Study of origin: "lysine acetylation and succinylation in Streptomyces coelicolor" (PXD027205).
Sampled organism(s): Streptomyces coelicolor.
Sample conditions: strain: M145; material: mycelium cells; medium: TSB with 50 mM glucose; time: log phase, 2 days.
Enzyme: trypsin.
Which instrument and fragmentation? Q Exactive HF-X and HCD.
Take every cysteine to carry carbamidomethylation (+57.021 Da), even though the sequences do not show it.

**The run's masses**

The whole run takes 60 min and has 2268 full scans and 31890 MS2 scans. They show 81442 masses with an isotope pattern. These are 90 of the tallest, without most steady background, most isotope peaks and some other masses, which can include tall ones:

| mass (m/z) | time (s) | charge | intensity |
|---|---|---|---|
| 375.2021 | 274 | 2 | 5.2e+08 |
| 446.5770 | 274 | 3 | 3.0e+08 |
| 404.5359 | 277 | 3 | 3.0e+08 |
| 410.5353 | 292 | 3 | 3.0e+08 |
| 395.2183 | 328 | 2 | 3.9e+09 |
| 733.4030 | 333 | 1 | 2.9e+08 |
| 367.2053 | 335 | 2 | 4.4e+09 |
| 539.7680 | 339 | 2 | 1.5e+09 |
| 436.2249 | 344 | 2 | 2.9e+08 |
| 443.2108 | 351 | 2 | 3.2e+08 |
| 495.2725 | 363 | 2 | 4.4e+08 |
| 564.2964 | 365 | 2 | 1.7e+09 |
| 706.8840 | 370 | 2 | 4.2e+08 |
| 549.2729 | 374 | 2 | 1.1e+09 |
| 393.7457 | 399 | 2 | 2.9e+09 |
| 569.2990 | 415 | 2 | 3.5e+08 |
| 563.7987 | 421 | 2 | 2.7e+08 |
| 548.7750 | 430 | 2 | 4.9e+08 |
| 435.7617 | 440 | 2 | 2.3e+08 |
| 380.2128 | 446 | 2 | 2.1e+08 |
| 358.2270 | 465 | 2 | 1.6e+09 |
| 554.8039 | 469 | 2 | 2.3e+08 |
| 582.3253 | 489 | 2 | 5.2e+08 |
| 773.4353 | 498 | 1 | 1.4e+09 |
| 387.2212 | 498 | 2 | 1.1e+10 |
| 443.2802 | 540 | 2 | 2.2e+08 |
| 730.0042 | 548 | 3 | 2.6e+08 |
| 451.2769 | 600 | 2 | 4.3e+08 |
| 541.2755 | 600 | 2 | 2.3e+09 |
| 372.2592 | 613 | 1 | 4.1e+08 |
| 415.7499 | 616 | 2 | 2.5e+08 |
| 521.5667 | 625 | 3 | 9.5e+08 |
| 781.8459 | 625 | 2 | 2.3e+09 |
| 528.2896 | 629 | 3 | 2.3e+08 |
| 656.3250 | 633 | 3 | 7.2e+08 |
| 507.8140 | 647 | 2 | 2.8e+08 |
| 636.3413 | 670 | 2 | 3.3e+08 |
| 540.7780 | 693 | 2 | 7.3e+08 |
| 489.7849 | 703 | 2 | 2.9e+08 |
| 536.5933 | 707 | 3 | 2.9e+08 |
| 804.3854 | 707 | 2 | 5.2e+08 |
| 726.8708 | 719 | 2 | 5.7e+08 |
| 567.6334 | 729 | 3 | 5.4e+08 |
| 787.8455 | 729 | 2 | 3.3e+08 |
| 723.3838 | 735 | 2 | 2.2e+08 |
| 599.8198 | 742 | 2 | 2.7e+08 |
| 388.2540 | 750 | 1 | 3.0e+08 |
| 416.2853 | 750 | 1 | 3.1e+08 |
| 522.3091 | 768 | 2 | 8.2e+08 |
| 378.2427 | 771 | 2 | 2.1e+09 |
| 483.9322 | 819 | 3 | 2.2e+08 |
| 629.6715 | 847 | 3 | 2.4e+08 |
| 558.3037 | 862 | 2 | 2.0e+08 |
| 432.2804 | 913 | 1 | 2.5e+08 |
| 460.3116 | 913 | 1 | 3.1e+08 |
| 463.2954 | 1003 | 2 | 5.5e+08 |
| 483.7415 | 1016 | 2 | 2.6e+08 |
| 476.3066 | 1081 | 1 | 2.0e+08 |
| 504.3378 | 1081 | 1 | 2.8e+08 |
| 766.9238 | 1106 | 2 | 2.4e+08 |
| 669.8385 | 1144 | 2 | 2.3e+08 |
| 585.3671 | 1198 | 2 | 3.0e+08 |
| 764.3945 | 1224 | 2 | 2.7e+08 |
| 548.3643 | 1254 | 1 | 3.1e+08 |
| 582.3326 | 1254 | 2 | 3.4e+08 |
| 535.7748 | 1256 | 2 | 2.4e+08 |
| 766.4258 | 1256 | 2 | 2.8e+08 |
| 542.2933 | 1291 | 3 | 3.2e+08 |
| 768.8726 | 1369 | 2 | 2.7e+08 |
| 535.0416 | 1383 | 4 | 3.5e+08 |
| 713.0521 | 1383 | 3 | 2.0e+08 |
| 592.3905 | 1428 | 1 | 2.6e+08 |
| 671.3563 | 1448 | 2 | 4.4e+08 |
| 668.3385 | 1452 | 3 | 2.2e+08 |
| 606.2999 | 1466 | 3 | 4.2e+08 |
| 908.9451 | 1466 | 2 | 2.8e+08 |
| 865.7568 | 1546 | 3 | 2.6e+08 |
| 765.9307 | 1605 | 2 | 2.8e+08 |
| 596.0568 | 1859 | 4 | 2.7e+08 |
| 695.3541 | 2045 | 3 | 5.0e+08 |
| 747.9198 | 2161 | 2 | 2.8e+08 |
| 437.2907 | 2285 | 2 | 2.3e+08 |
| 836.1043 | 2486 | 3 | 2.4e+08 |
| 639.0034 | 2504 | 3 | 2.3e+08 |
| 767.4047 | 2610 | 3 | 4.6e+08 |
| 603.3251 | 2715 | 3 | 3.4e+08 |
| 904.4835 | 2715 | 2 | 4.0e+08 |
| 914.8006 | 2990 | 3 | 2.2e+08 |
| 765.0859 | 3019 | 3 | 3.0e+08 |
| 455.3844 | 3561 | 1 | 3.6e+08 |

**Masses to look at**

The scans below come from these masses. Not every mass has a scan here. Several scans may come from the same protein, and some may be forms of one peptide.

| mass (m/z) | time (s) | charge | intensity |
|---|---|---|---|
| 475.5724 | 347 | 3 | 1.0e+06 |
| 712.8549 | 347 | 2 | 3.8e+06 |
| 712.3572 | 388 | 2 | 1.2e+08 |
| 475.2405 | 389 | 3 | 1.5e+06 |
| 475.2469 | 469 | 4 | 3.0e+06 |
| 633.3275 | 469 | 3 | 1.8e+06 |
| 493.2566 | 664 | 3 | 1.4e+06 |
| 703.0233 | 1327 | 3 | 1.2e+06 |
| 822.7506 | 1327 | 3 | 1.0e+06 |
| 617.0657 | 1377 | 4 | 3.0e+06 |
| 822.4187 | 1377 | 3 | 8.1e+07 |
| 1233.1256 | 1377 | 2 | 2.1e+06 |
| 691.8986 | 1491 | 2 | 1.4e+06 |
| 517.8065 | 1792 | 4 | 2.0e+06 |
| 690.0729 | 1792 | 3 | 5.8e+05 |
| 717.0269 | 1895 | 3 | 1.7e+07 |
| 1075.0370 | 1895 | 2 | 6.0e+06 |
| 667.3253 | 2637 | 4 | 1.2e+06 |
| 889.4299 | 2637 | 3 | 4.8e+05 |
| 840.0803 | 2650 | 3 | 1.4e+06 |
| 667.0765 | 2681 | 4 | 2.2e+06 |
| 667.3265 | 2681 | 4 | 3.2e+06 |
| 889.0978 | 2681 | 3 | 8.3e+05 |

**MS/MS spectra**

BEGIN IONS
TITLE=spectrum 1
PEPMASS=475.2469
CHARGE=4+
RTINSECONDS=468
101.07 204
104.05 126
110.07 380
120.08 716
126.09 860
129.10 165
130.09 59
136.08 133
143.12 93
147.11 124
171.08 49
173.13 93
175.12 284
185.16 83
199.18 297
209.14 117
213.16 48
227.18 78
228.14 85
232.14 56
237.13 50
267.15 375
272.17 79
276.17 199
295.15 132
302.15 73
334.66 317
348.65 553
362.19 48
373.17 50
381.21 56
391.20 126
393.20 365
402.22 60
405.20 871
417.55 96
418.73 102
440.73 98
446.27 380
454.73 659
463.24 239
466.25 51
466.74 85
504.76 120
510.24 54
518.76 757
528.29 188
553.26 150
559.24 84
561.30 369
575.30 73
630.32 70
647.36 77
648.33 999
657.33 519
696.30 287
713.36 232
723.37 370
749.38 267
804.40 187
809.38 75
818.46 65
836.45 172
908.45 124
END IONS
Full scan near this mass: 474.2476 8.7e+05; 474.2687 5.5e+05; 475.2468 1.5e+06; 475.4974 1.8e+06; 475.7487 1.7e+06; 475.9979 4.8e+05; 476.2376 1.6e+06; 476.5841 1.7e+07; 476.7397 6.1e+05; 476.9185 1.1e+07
Fragment ions: {"y5": 648.33, "b6 2+": 405.20, "immonium K(ac)-NH3": 126.09, "b8 2+": 518.76, "b7 2+": 454.73, "b5 2+": 348.65, "immonium H": 110.07, "y3": 446.27, "y4": 561.30, "b5": 696.30, "y1": 175.12, "y6": 749.38, "immonium Q": 101.07, "y2": 276.17, "b7": 908.45, "b10 3+": 417.55, "immonium K(ac)": 143.12, "internal VQ": 228.14, "b4": 559.24, "internal LV-CO": 185.16, "b6": 809.38, "b9 2+": 575.30, "y5-H2O": 630.32, "b8-NH3 2+": 510.24, "internal SDK(ac)": 373.17, "internal LV": 213.16}
Proposed sequence: RQNCHLVQLTSDK(ac)TR (0.99)

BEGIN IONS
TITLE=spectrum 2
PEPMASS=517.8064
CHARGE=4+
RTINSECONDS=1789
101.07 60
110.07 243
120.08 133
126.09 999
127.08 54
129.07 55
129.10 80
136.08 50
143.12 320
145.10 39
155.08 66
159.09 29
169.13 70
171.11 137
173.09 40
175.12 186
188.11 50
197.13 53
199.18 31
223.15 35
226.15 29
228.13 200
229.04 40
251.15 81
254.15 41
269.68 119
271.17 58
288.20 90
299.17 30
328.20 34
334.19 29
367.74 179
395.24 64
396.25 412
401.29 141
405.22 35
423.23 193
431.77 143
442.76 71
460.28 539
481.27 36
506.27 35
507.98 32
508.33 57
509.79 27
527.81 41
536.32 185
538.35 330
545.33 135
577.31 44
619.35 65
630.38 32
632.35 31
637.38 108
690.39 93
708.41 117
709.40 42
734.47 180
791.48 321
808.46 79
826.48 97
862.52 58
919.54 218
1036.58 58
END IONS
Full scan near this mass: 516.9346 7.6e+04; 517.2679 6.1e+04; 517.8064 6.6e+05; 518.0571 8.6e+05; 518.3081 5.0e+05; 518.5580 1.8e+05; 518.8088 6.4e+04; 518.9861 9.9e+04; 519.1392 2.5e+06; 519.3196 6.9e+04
Fragment ions: {"immonium K(ac)-NH3": 126.09, "y9 2+": 460.28, "y7 2+": 396.25, "y4": 538.35, "immonium K(ac)": 143.12, "immonium H": 110.07, "y9": 919.54, "internal K(ac)G": 228.13, "b4": 423.23, "y1": 175.12, "b5": 536.32, "y6": 734.47, "y6 2+": 367.74, "y8 2+": 431.77, "y3": 401.29, "internal GL": 171.11, "y11 2+": 545.33, "y4 2+": 269.68, "b7": 708.41, "b7-H2O": 690.39, "y2": 288.20, "internal LH": 251.15, "internal PV-CO": 169.13, "b2-H2O": 155.08, "b6-H2O": 619.35, "a4": 395.24, "internal GA-CO": 101.07, "b10": 1036.58, "y2-NH3": 271.17, "y8": 862.52, "a5": 508.33, "internal GA": 129.07, "internal PV": 197.13, "internal GPV": 254.15, "b2": 173.09, "a2": 145.10, "b9-H2O 2+": 481.27, "internal LH-CO": 223.15, "y12 2+": 630.38, "internal GLGA": 299.17, "internal PVH": 334.19, "b10-H2O 2+": 509.79}
Proposed sequence: ATLHITATK(ac)GLGAGPVHLLR (0.99)

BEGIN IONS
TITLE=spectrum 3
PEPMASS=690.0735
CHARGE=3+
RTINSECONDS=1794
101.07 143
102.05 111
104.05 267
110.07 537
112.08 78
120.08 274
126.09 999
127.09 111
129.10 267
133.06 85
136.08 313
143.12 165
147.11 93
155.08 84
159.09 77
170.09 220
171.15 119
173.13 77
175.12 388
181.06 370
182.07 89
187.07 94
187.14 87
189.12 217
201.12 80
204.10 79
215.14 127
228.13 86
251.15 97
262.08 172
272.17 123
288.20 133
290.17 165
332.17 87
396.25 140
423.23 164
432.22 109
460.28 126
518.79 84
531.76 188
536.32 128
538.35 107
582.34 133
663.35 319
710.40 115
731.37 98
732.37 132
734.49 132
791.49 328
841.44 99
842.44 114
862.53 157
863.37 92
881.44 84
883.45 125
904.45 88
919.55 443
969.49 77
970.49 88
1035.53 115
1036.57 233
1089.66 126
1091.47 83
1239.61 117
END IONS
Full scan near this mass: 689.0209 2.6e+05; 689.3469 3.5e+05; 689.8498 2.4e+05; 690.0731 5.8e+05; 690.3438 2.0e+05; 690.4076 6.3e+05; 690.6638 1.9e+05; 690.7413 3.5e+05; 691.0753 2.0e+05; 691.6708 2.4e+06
Same neutral mass as scan 2, at another charge and at about the same time. Shared peaks include that scan's b10, y1, y2, y4, y7 2+, y8, y9 and y9 2+.
Fragment ions: {"immonium K(ac)-NH3": 126.09, "immonium H": 110.07, "y9": 919.55, "y1": 175.12, "y7": 791.49, "b10": 1036.57, "immonium K(ac)": 143.12, "b4": 423.23, "y8": 862.53, "y7 2+": 396.25, "y2": 288.20, "b5": 536.32, "y9 2+": 460.28, "y11": 1089.66, "y4": 538.35, "internal GLG": 228.13, "b2-H2O": 155.08, "b10 2+": 518.79}
Proposed sequence: ATLHITATK(ac)GLGAGPVHLLR (0.99)

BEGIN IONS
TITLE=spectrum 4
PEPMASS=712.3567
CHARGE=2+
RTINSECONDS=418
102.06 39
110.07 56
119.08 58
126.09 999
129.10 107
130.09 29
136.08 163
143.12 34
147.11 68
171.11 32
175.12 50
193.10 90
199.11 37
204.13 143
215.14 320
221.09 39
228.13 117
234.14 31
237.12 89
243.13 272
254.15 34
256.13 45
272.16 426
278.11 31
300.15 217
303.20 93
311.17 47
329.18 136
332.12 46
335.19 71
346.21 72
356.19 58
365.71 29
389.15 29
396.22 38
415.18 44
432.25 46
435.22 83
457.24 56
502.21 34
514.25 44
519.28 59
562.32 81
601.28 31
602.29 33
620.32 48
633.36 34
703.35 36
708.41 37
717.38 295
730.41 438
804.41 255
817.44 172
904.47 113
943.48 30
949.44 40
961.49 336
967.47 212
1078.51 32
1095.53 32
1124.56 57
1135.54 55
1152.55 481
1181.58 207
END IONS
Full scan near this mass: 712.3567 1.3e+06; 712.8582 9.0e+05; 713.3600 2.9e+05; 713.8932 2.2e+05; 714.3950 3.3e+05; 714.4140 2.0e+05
Fragment ions: {"immonium K(ac)-NH3": 126.09, "y7": 730.41, "a3": 272.16, "y10": 961.49, "a2": 215.14, "b2": 243.13, "b3": 300.15, "y12": 1181.58, "y8": 817.44, "immonium Y": 136.08, "internal GK(ac)T": 329.18, "internal GK(ac)": 228.13, "y9": 904.47, "y1-H2O": 129.10, "internal GY-CO": 193.10, "y5": 562.32, "y3": 335.19, "y1": 147.11, "y11": 1124.56, "internal GK(ac)T-H2O": 311.17, "internal SPA": 256.13, "internal GY": 221.09, "immonium E": 102.06, "internal PAGK(ac)": 396.22, "parent-H2O 2+": 703.35, "y6": 633.36, "immonium K(ac)": 143.12, "internal GYG": 278.11, "y2": 234.14, "y10-H2O": 943.48, "y1-NH3": 130.09, "y7 2+": 365.71}
Proposed sequence: IEGYGSSPAGK(ac)TSK (0.99)

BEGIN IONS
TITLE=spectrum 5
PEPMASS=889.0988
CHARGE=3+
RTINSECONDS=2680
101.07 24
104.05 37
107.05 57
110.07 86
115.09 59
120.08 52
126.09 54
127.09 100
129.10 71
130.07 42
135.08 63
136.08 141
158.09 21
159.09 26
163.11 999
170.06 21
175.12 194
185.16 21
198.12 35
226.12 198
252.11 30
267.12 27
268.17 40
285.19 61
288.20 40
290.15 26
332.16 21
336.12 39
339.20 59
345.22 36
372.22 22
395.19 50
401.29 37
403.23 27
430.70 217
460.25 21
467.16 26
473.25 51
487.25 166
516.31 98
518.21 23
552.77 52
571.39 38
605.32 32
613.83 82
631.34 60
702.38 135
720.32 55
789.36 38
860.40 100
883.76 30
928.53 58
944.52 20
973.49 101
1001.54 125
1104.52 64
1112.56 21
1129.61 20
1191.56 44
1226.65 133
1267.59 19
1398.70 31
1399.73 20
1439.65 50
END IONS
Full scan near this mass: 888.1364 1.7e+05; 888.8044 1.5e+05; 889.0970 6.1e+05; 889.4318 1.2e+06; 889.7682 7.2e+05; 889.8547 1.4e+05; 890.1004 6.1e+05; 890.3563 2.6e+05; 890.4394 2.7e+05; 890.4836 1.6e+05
Fragment ions: {"b7 2+": 430.70, "internal PQ": 226.12, "y1": 175.12, "b8 2+": 487.25, "immonium Y": 136.08, "y6": 702.38, "y10": 1226.65, "y8": 1001.54, "b8": 973.49, "b7": 860.40, "y4": 516.31, "immonium H": 110.07, "y10 2+": 613.83, "b9": 1104.52, "y5": 631.34, "internal PQL": 339.20, "b12 2+": 720.32, "immonium K(ac)-NH3": 126.09, "b9 2+": 552.77, "b6 2+": 395.19, "b12": 1439.65, "internal YGD": 336.12, "b6": 789.36, "immonium M": 104.05, "internal PQ-CO": 198.12, "y10-NH3 2+": 605.32, "y12": 1398.70, "b2": 252.11, "y3": 403.23, "immonium W": 159.09, "y2": 290.15, "internal MYGD": 467.16, "immonium Q": 101.07, "b4": 518.21, "y1-NH3": 158.09, "y9-NH3": 1112.56, "b10": 1267.59}
Proposed sequence: NHEHTK(ac)ALMYGDPQLWADLLDR (0.99)

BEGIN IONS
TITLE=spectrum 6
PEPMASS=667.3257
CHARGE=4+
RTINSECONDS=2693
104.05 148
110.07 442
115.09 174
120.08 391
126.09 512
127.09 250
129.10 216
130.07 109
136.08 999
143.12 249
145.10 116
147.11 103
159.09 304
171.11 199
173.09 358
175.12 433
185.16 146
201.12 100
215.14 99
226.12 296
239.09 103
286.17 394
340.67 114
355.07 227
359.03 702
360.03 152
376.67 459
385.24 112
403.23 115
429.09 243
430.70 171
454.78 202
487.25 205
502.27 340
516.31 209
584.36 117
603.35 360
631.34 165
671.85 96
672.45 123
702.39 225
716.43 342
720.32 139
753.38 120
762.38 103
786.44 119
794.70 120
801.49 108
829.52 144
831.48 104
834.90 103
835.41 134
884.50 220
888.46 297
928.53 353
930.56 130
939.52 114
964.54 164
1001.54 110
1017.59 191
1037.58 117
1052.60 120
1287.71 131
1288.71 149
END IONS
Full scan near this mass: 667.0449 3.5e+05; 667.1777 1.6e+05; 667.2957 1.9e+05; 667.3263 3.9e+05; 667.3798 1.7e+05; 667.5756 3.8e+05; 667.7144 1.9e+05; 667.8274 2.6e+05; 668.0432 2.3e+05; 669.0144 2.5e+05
Fragment ions: {"immonium Y": 136.08, "immonium K(ac)-NH3": 126.09, "immonium H": 110.07, "y1": 175.12, "immonium W": 159.09, "y7": 888.46, "immonium K(ac)": 143.12, "y4": 516.31, "b8 2+": 487.25, "b7 2+": 430.70, "y5": 631.34, "immonium M": 104.05, "b12 2+": 720.32, "y3": 403.23, "y8": 1001.54, "y19 3+": 762.38}
Proposed sequence: NHEHTK(ac)ALMYGDPQLWADLLDR picked at isotope +1 (0.98)

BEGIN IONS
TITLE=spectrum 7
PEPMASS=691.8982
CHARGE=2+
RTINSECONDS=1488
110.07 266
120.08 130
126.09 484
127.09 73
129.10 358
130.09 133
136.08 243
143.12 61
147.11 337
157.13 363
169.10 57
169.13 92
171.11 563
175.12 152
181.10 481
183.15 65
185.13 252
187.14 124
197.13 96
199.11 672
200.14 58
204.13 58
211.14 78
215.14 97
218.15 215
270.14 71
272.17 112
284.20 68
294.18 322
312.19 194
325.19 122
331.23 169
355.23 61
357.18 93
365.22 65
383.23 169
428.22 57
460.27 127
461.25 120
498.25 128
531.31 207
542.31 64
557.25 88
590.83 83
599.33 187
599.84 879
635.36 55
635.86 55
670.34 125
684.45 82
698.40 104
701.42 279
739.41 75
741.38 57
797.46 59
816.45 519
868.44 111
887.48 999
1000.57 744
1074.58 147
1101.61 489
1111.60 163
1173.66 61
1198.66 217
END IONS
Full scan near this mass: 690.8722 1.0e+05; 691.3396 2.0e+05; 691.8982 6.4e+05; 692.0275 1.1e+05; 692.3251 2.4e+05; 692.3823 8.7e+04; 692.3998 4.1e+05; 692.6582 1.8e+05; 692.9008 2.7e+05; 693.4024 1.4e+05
Fragment ions: {"y8": 887.48, "y11 2+": 599.84, "y9": 1000.57, "internal PT": 199.11, "internal PT-CO": 171.11, "y7": 816.45, "y10": 1101.61, "immonium K(ac)-NH3": 126.09, "internal PT-H2O": 181.10, "a2": 157.13, "y1-H2O": 129.10, "y1": 147.11, "internal PTL-H2O": 294.18, "y6": 701.42, "b2": 185.13, "y11": 1198.66, "y2": 218.15, "y5": 531.31, "internal PTL": 312.19, "y3": 331.23, "b4": 383.23, "y1-NH3": 130.09, "internal PTLAD": 498.25, "y4": 460.27, "internal TL-CO": 187.14, "internal TL": 215.14, "internal TL-H2O": 197.13, "internal ADK(ac)": 357.18, "y11-H2O 2+": 590.83, "internal APT": 270.14, "b4-H2O": 365.22, "y10-H2O 2+": 542.31, "a4": 355.23, "immonium K(ac)": 143.12, "y2-H2O": 200.14, "internal AP": 169.10, "internal ADK(ac)A": 428.22, "y12 2+ iso1": 635.86, "y12 2+": 635.36}
Proposed sequence: LAPTLADK(ac)AELAK (0.99)

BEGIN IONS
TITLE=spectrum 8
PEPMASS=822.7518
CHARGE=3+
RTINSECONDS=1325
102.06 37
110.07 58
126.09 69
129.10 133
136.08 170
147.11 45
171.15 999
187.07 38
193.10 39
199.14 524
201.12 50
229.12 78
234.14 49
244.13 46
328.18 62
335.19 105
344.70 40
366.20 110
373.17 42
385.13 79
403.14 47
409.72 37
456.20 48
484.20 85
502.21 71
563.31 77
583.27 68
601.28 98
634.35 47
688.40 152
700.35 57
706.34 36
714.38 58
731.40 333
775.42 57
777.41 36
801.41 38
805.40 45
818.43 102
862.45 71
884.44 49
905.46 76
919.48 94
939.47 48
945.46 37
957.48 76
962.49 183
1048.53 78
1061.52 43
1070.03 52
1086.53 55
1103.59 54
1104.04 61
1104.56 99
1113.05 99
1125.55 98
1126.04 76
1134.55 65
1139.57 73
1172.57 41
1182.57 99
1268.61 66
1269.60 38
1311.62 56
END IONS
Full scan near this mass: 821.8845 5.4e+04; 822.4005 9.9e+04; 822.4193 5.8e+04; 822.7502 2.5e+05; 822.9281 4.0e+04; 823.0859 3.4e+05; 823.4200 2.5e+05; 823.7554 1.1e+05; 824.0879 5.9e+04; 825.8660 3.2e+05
Against scan 4, this peptide measures about 1042.53 Da heavier. The peaks in common include that scan's y1, y2 and y3.
Fragment ions: {"a2": 171.15, "b2": 199.14, "y7": 731.40, "y10": 962.49, "immonium Y": 136.08, "y1-H2O": 129.10, "y7 2+": 366.20, "y3": 335.19, "y8": 818.43, "y12": 1182.57, "b6": 601.28, "y11": 1125.55, "internal VE": 229.12, "y5": 563.31, "y22-NH3 2+": 1126.04, "y9": 905.46, "b6-H2O": 583.27, "y22 2+": 1134.55, "b3": 328.18, "y7-NH3": 714.38, "b7": 700.35, "y13": 1311.62, "y21 2+": 1070.03, "internal VE-CO": 201.12, "y2": 234.14, "internal EGTD": 403.14, "y6": 634.35, "internal DK": 244.13, "y1": 147.11, "y21-NH3 2+": 1061.52, "internal GTDV": 373.17, "y8-NH3": 801.41, "internal EG": 187.07, "immonium E": 102.06, "y10-NH3": 945.46, "y8 2+": 409.72}
Proposed sequence: VVEGTDVVDKIEGYGSSPAGK(carb)TSK (0.85)

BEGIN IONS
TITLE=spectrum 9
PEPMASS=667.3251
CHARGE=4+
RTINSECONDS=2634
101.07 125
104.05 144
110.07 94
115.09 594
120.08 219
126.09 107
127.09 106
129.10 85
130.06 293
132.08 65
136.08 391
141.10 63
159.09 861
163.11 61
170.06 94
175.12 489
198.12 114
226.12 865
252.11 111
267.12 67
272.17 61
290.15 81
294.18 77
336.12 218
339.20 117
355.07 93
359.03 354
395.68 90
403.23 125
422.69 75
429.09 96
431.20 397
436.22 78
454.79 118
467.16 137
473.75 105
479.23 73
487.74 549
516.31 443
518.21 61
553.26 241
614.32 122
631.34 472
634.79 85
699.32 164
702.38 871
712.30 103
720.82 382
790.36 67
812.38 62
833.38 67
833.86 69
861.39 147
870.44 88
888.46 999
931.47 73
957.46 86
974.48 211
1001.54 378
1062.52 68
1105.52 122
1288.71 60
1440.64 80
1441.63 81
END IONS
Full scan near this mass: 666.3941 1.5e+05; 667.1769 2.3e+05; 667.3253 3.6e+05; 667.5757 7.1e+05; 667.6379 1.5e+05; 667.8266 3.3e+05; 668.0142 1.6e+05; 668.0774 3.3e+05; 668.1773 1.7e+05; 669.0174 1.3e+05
Relative to scan 5, the neutral mass is about 1.00 Da heavier. The peaks in common include scan 5's b4, y1, y2, y3, y4, y5, y6 and y8. Shifted by that mass, divided by the ion's charge: scan 5's b6 to 790.36, b6 2+ to 395.68, b7 to 861.39, b7 2+ to 431.20, b8 to 974.48.
Fragment ions: {"y7": 888.46, "y6": 702.38, "internal PQ": 226.12, "immonium W": 159.09, "b8 2+": 487.74, "y1": 175.12, "y5": 631.34, "y4": 516.31, "b7 2+": 431.20, "immonium Y": 136.08, "b12 2+": 720.82, "y8": 1001.54, "b9 2+": 553.26, "internal YGD": 336.12, "b8": 974.48, "b7": 861.39, "immonium M": 104.05, "internal MYGD": 467.16, "y3": 403.23, "immonium Q": 101.07, "b9": 1105.52, "internal PQL": 339.20, "internal PQ-CO": 198.12, "b2": 252.11, "b12-NH3 2+": 712.30, "immonium H": 110.07, "b6 2+": 395.68, "y7-H2O": 870.44, "b8-NH3": 957.46, "b10 2+": 634.79, "b12 iso1": 1441.63, "y2": 290.15, "b12": 1440.64, "y7-NH3 2+": 436.22, "b7-NH3 2+": 422.69, "b8-NH3 2+": 479.23, "b14 2+": 833.38, "b6": 790.36, "b4": 518.21}
Proposed sequence: NHEHTK(carb)ALMYGDPQLWADLLDR (0.90)

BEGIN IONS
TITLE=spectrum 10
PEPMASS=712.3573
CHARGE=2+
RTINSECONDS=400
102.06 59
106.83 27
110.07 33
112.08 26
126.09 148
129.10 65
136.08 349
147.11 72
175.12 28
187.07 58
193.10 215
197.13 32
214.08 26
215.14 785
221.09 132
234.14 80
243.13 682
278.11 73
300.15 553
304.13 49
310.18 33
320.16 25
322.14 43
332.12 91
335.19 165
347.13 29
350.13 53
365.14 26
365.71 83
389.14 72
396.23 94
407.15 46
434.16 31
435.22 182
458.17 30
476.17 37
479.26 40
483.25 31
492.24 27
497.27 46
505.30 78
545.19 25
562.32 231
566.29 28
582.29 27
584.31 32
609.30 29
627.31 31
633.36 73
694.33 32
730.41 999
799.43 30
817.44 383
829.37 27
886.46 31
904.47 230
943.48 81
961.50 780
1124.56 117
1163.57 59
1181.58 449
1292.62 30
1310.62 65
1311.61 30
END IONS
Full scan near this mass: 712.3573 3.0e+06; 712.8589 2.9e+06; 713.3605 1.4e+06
Same precursor as scan 4 and at about the same time. Shared peaks include scan 4's y6, y7, y7 2+, y8, y9, y10, y11 and y12.
Fragment ions: {"y7": 730.41, "a2": 215.14, "y10": 961.50, "b2": 243.13, "b3": 300.15, "y12": 1181.58, "y8": 817.44, "immonium Y": 136.08, "y5": 562.32, "y9": 904.47, "internal GY-CO": 193.10, "y3": 335.19, "immonium K(ac)-NH3": 126.09, "internal GY": 221.09, "y11": 1124.56, "internal PAGK(ac)": 396.23, "internal EGY-H2O": 332.12, "y7 2+": 365.71, "y10-H2O": 943.48, "y2": 234.14, "y4": 505.30, "y6": 633.36, "internal GYG": 278.11, "y1": 147.11, "y1-H2O": 129.10, "y13": 1310.62, "y12-H2O": 1163.57, "immonium E": 102.06, "internal EG": 187.07, "internal EGY": 350.13, "internal PAGK(ac)T": 497.27, "internal EGYG": 407.15, "y9-H2O": 886.46, "y8-H2O": 799.43, "y13-H2O": 1292.62, "y12-H2O 2+": 582.29, "internal GYGS": 365.14}
Proposed sequence: IEGYGSSPAGK(ac)TSK (0.99)

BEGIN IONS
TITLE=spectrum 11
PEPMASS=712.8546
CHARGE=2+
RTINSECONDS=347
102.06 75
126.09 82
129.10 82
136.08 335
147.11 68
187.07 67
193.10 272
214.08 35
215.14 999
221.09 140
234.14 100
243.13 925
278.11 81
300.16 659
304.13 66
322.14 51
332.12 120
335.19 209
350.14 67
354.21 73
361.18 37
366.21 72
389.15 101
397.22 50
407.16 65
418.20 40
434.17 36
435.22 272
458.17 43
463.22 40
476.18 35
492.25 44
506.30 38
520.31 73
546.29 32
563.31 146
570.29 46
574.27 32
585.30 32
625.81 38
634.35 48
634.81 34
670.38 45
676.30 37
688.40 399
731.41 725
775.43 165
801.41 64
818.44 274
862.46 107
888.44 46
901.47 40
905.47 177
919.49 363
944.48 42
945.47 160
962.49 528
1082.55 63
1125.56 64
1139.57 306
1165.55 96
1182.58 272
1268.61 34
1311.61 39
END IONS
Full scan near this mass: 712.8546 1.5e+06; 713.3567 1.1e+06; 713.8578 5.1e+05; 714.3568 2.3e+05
Relative to scan 8, this peptide measures about 1041.54 Da lighter. Recurring here: that scan's y7, y7 2+, y8, y9, y10, y11, y12 and y13.
Fragment ions: {"a2": 215.14, "b2": 243.13, "y7": 731.41, "b3": 300.16, "y10": 962.49, "immonium Y": 136.08, "y8": 818.44, "internal GY-CO": 193.10, "y12": 1182.58, "y3": 335.19, "y9": 905.47, "y10-NH3": 945.47, "y5": 563.31, "internal GY": 221.09, "internal EGY-H2O": 332.12, "y2": 234.14, "y12-NH3": 1165.55, "y1-H2O": 129.10, "internal GYG": 278.11, "immonium E": 102.06, "y7 2+": 366.21, "y1": 147.11, "internal EGY": 350.14, "internal EG": 187.07, "internal EGYG": 407.16, "y8-NH3": 801.41, "y11": 1125.56, "internal PAGK(carb)": 397.22, "y6": 634.35, "y9-NH3": 888.44, "y10-H2O": 944.48, "y13": 1311.61, "y4": 506.30, "b7-H2O": 676.30, "y5-NH3": 546.29, "internal PAGK(carb)TS": 585.30}
Proposed sequence: IEGYGSSPAGK(carb)TSK (0.90)

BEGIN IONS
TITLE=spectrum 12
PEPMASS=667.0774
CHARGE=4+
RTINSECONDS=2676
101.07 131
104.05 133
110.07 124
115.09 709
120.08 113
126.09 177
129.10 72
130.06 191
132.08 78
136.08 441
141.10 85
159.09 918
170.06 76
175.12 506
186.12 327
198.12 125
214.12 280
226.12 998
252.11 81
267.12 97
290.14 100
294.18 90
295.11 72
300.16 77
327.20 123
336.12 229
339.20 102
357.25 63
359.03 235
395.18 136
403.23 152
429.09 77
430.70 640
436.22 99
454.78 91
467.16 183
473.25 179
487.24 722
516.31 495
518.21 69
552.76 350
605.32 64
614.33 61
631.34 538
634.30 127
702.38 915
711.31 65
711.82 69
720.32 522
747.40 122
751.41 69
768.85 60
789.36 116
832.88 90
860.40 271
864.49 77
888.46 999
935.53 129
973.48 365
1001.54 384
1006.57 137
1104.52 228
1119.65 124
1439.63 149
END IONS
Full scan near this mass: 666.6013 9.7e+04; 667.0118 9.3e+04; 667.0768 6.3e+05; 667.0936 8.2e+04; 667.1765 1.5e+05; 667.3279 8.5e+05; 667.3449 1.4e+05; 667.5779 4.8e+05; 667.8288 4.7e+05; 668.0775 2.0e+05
Same neutral mass as scan 5, at another charge and at about the same time. Shared peaks include that scan's b12 2+, y1, y2, y3, y4, y5, y6 and y8.
Fragment ions: {"y7": 888.46, "internal PQ": 226.12, "immonium W": 159.09, "y6": 702.38, "b8 2+": 487.24, "b7 2+": 430.70, "y5": 631.34, "b12 2+": 720.32, "y1": 175.12, "y4": 516.31, "immonium Y": 136.08, "y8": 1001.54, "b8": 973.48, "b9 2+": 552.76, "b7": 860.40, "internal YGD": 336.12, "b9": 1104.52, "internal MYGD": 467.16, "immonium K(ac)-NH3": 126.09, "y3": 403.23, "b12": 1439.63, "b6 2+": 395.18, "immonium M": 104.05, "immonium Q": 101.07, "b10 2+": 634.30, "internal PQ-CO": 198.12, "immonium H": 110.07, "b6": 789.36, "internal PQL": 339.20, "y2": 290.14, "y7-NH3 2+": 436.22, "internal MY-CO": 267.12, "b14 2+": 832.88, "b2": 252.11, "internal MY": 295.11, "b4": 518.21, "b12-H2O 2+ iso1": 711.82, "b12-H2O 2+": 711.31, "y10-NH3 2+": 605.32, "b13 2+": 768.85}
Proposed sequence: NHEHTK(ac)ALMYGDPQLWADLLDR (0.99)

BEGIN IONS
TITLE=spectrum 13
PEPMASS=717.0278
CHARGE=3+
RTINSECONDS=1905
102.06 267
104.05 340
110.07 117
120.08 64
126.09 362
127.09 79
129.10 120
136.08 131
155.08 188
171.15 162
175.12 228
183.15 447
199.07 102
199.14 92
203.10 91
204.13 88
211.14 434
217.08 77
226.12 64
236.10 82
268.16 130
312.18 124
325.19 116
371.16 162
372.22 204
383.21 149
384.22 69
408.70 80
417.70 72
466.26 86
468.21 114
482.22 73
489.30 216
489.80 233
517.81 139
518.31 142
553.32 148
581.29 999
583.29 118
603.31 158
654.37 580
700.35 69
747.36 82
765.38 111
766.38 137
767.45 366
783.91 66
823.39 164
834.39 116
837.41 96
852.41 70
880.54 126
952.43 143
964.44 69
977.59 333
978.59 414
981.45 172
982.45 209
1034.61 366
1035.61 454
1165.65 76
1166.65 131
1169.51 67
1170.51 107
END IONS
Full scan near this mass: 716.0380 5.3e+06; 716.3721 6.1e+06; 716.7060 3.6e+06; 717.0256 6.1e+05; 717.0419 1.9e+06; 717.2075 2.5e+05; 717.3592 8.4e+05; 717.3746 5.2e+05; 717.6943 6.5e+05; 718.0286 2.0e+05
Fragment ions: {"immonium K(ac)-NH3": 126.09, "immonium E": 102.06, "y4": 372.22, "y9": 823.39, "a2": 171.15, "y7": 603.31, "y10": 952.43, "y8": 766.38, "immonium Y": 136.08, "y1-H2O": 129.10, "y10-NH3 2+": 468.21, "b14-NH3 2+": 765.38, "b2": 199.14, "y2": 204.13, "b7": 700.35}
Proposed sequence: VVEGTDVVDK(ac)IEGYGSSPAGK (0.90)

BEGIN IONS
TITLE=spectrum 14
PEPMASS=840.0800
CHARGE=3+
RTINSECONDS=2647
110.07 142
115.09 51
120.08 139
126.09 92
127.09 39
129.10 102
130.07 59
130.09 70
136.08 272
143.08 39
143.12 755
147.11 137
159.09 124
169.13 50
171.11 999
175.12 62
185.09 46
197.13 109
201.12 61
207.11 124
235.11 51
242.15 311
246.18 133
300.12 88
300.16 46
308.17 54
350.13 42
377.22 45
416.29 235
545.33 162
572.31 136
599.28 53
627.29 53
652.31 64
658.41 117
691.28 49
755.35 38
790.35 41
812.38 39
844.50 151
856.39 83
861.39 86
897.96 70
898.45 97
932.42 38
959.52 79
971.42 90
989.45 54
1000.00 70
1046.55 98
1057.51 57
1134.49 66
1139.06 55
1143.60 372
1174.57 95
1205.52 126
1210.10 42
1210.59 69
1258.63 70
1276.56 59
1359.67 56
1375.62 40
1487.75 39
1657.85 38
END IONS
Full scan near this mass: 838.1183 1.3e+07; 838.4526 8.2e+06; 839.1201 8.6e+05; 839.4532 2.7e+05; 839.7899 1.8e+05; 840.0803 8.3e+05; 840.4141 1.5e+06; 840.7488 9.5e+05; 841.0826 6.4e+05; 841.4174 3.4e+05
Fragment ions: {"b2": 171.11, "a2": 143.12, "y10": 1143.60, "b3": 242.15, "immonium Y": 136.08, "y4": 416.29, "y5": 545.33, "y7": 844.50, "immonium H": 110.07, "immonium F": 120.08, "y1": 147.11, "y10 2+": 572.31, "y2": 246.18, "internal AY-CO": 207.11, "immonium W": 159.09, "y6": 658.41, "y1-H2O": 129.10, "y9": 1046.55, "y20 2+": 1174.57, "immonium K(ac)-NH3": 126.09, "internal DPS": 300.12, "b8": 861.39, "y8": 959.52, "y11": 1258.63, "y17 2+": 1000.00, "y1-NH3": 130.09, "y15 2+": 897.96, "y18 2+": 1057.51, "y12": 1359.67, "y19 2+": 1139.06, "internal HK(ac)": 308.17, "internal PSDWL": 599.28, "internal AA-CO": 115.09, "internal AY": 235.11, "internal PS": 185.09, "internal LEG": 300.16, "internal AYD": 350.13, "b12": 1375.62, "y13": 1487.75, "internal AA": 143.08, "y14": 1657.85}
Proposed sequence: VAAYDGFHK(ac)QTDPSDWLEGLVK (0.99)

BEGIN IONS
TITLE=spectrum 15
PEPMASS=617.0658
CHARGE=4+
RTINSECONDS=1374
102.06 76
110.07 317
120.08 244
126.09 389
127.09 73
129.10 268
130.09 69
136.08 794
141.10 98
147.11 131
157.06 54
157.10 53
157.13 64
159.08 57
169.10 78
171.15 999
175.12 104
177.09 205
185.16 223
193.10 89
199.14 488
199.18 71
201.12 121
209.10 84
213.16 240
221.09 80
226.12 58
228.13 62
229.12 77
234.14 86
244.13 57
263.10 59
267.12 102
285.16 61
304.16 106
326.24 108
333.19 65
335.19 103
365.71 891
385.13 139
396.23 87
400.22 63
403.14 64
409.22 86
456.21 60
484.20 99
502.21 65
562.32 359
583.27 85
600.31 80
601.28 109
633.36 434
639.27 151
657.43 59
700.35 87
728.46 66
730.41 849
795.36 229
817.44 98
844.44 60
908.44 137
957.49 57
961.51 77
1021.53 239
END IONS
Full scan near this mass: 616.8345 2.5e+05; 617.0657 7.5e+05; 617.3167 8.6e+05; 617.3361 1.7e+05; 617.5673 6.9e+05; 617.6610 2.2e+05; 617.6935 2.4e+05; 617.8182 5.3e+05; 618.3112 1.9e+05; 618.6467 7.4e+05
Relative to scan 10, this peptide measures about 1041.53 Da heavier. Recurring here: that scan's y1, y2, y3, y5, y6, y7, y7 2+ and y8.
Fragment ions: {"a2": 171.15, "y7 2+": 365.71, "y7": 730.41, "immonium Y": 136.08, "b2": 199.14, "y6": 633.36, "immonium K(ac)-NH3": 126.09, "y5": 562.32, "y1-H2O": 129.10, "b18-NH3 2+": 908.44, "y1": 147.11, "internal VE-CO": 201.12, "b6": 601.28, "y3": 335.19, "y8": 817.44, "internal PA-CO": 141.10, "internal GY-CO": 193.10, "internal PAGK(ac)": 396.23, "b7": 700.35, "y8 2+": 409.22, "y2": 234.14, "b6-H2O": 583.27, "internal GY": 221.09, "internal PA": 169.10, "internal VE": 229.12, "immonium E": 102.06, "y1-NH3": 130.09, "internal EGTD": 403.14, "y8-H2O 2+": 400.22, "internal GK(ac)": 228.13, "internal PAG": 226.12, "internal DK": 244.13, "internal GT": 159.08}
Proposed sequence: VVEGTDVVDKIEGYGSSPAGK(ac)TSK (0.90)

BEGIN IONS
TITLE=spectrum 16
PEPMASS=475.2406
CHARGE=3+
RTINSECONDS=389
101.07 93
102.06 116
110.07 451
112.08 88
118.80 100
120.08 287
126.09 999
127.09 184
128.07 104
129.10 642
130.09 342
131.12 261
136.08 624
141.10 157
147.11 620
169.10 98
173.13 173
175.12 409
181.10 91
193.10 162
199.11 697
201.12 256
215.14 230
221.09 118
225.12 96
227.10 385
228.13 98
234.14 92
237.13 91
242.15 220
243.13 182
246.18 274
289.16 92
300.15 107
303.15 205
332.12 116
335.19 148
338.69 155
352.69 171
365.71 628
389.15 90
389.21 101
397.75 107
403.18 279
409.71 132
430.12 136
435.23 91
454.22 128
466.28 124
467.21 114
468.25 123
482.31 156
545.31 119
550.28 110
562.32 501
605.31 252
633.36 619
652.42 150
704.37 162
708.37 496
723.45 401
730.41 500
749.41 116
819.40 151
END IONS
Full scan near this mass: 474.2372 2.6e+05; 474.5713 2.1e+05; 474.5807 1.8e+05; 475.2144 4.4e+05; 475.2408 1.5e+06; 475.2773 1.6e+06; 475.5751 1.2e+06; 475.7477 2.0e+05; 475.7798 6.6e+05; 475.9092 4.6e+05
Same neutral mass as scan 10, at another charge and at about the same time. The peaks in common include that scan's b3, y1, y2, y3, y5, y6, y7 and y7 2+.
Fragment ions: {"immonium K(ac)-NH3": 126.09, "y1-H2O": 129.10, "y7 2+": 365.71, "immonium Y": 136.08, "y1": 147.11, "y6": 633.36, "y5": 562.32, "y7": 730.41, "y1-NH3": 130.09, "a2": 215.14, "b2": 243.13, "y3": 335.19, "immonium E": 102.06, "b3": 300.15, "b2-H2O": 225.12, "y2": 234.14}
Proposed sequence: IEGYGSSPAGK(ac)TSK (0.99)

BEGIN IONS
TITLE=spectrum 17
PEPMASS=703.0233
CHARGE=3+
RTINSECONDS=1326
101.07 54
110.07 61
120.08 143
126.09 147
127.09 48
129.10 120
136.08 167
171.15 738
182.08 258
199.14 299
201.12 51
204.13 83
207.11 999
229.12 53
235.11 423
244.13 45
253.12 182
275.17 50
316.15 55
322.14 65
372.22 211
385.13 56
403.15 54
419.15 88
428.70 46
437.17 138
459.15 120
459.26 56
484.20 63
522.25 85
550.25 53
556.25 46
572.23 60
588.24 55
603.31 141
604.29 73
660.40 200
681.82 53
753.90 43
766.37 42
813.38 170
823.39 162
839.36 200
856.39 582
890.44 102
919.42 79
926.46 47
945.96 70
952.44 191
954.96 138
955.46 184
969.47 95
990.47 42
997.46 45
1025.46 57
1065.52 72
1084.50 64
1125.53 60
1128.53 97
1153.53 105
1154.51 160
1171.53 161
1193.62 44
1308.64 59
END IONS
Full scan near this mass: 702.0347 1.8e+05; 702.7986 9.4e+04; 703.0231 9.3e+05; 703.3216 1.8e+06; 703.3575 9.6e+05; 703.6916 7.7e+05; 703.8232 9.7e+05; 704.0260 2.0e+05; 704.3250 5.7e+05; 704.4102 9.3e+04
Relative to scan 13, this peptide measures about 42.01 Da lighter. Recurring here: scan 13's b2, y2, y4, y7, y8, y9 and y10.
Fragment ions: {"a2": 171.15, "b2": 199.14, "y4": 372.22, "y10": 952.44, "y19 2+ iso1": 955.46, "immonium Y": 136.08, "y9": 823.39, "y7": 603.31, "y19 2+": 954.96, "y1-H2O": 129.10, "y18 2+": 890.44, "y2": 204.13, "y11": 1065.52, "y19-H2O 2+": 945.96, "y13": 1308.64, "y5": 459.26, "internal TDV": 316.15, "internal EGTD": 403.15, "y3": 275.17, "y12": 1193.62, "y15 2+": 753.90, "y8": 766.37}
Proposed sequence: VVEGTDVVDKIEGYGSSPAGK (0.99)

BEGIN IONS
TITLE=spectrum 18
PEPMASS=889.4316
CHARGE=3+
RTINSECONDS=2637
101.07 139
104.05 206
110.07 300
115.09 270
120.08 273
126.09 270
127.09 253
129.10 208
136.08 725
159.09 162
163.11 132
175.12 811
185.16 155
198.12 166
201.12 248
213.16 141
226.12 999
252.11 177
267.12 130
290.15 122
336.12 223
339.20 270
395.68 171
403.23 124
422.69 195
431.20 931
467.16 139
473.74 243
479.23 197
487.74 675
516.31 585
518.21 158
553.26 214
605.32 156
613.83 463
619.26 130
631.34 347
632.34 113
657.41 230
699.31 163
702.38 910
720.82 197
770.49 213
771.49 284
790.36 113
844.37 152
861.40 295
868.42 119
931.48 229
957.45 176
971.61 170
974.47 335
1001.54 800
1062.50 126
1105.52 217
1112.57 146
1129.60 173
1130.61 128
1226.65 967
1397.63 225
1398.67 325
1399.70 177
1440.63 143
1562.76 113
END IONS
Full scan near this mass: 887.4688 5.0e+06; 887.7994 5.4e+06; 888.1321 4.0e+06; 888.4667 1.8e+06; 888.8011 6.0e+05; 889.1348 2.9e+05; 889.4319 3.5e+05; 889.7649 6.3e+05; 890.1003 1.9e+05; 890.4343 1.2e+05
The same neutral mass as scan 9, at another charge and at about the same time. The peaks in common include that scan's b12 2+, y1, y2, y3, y4, y5, y6 and y8.
Fragment ions: {"internal PQ": 226.12, "y10": 1226.65, "b7 2+": 431.20, "y6": 702.38, "y1": 175.12, "y8": 1001.54, "immonium Y": 136.08, "b8 2+": 487.74, "y4": 516.31, "y10 2+": 613.83, "y5": 631.34, "immonium H": 110.07, "b7": 861.40, "internal PQL": 339.20, "internal YGD": 336.12, "b9": 1105.52, "b9 2+": 553.26, "immonium M": 104.05, "b8-NH3 2+": 479.23, "b12 2+": 720.82, "b7-NH3 2+": 422.69, "b2": 252.11, "b8-NH3": 957.45, "y9": 1129.60, "b6 2+": 395.68, "internal PQ-CO": 198.12, "immonium W": 159.09, "b4": 518.21, "y10-NH3 2+": 605.32, "b7-NH3": 844.37, "y9-NH3": 1112.57, "b12": 1440.63, "internal MYGD": 467.16, "immonium Q": 101.07, "b5": 619.26, "y3": 403.23, "y2": 290.15, "b6": 790.36}
Proposed sequence: NHEHTK(carb)ALMYGDPQLWADLLDR (0.90)

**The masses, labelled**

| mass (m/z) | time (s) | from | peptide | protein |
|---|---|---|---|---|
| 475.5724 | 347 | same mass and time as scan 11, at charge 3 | IEGYGSSPAGK(carb)TSK | cypH |
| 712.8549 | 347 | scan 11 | IEGYGSSPAGK(carb)TSK | cypH |
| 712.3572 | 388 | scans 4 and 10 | IEGYGSSPAGK(ac)TSK | cypH |
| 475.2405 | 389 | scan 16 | IEGYGSSPAGK(ac)TSK | cypH |
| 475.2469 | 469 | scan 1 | RQNCHLVQLTSDK(ac)TR | N-acetyltransferase domain-containing protein (Q9X8U9) |
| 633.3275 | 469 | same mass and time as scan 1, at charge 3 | RQNCHLVQLTSDK(ac)TR | N-acetyltransferase domain-containing protein (Q9X8U9) |
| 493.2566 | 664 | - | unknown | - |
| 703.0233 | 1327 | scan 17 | VVEGTDVVDKIEGYGSSPAGK | cypH |
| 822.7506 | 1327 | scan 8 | VVEGTDVVDKIEGYGSSPAGK(carb)TSK | cypH |
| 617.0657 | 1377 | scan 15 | VVEGTDVVDKIEGYGSSPAGK(ac)TSK | cypH |
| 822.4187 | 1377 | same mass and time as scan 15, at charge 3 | VVEGTDVVDKIEGYGSSPAGK(ac)TSK | cypH |
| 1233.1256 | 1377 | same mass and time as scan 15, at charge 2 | VVEGTDVVDKIEGYGSSPAGK(ac)TSK | cypH |
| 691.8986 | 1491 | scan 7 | LAPTLADK(ac)AELAK | Ferritin-like domain-containing protein (Q9FBJ1) |
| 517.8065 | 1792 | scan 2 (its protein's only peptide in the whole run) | ATLHITATK(ac)GLGAGPVHLLR | Transport system permease protein (O86691) (rests on one peptide) |
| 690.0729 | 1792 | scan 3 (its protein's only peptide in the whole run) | ATLHITATK(ac)GLGAGPVHLLR | Transport system permease protein (O86691) (rests on one peptide) |
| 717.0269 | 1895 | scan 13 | VVEGTDVVDK(ac)IEGYGSSPAGK | cypH |
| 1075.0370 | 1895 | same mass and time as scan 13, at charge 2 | VVEGTDVVDK(ac)IEGYGSSPAGK | cypH |
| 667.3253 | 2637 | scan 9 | NHEHTK(carb)ALMYGDPQLWADLLDR | hemE |
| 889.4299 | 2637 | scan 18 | NHEHTK(carb)ALMYGDPQLWADLLDR | hemE |
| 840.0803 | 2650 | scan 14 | VAAYDGFHK(ac)QTDPSDWLEGLVK | Ferritin-like domain-containing protein (Q9FBJ1) |
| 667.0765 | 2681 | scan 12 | NHEHTK(ac)ALMYGDPQLWADLLDR | hemE |
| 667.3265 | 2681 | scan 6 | NHEHTK(ac)ALMYGDPQLWADLLDR picked at isotope +1 | hemE |
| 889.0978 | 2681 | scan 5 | NHEHTK(ac)ALMYGDPQLWADLLDR | hemE |

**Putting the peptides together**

- Scans 4, 8, 10, 11, 13, 15, 16 and 17: 3 peptides of Peptidyl-prolyl cis-trans isomerase (cypH, Q93J09). These scans cover residues 132-155 of its 165 residues.
- Scans 7 and 14: 2 peptides of Ferritin-like domain-containing protein (SCO5167, Q9FBJ1). These scans cover residues 74-86 and 117-138 of its 260 residues.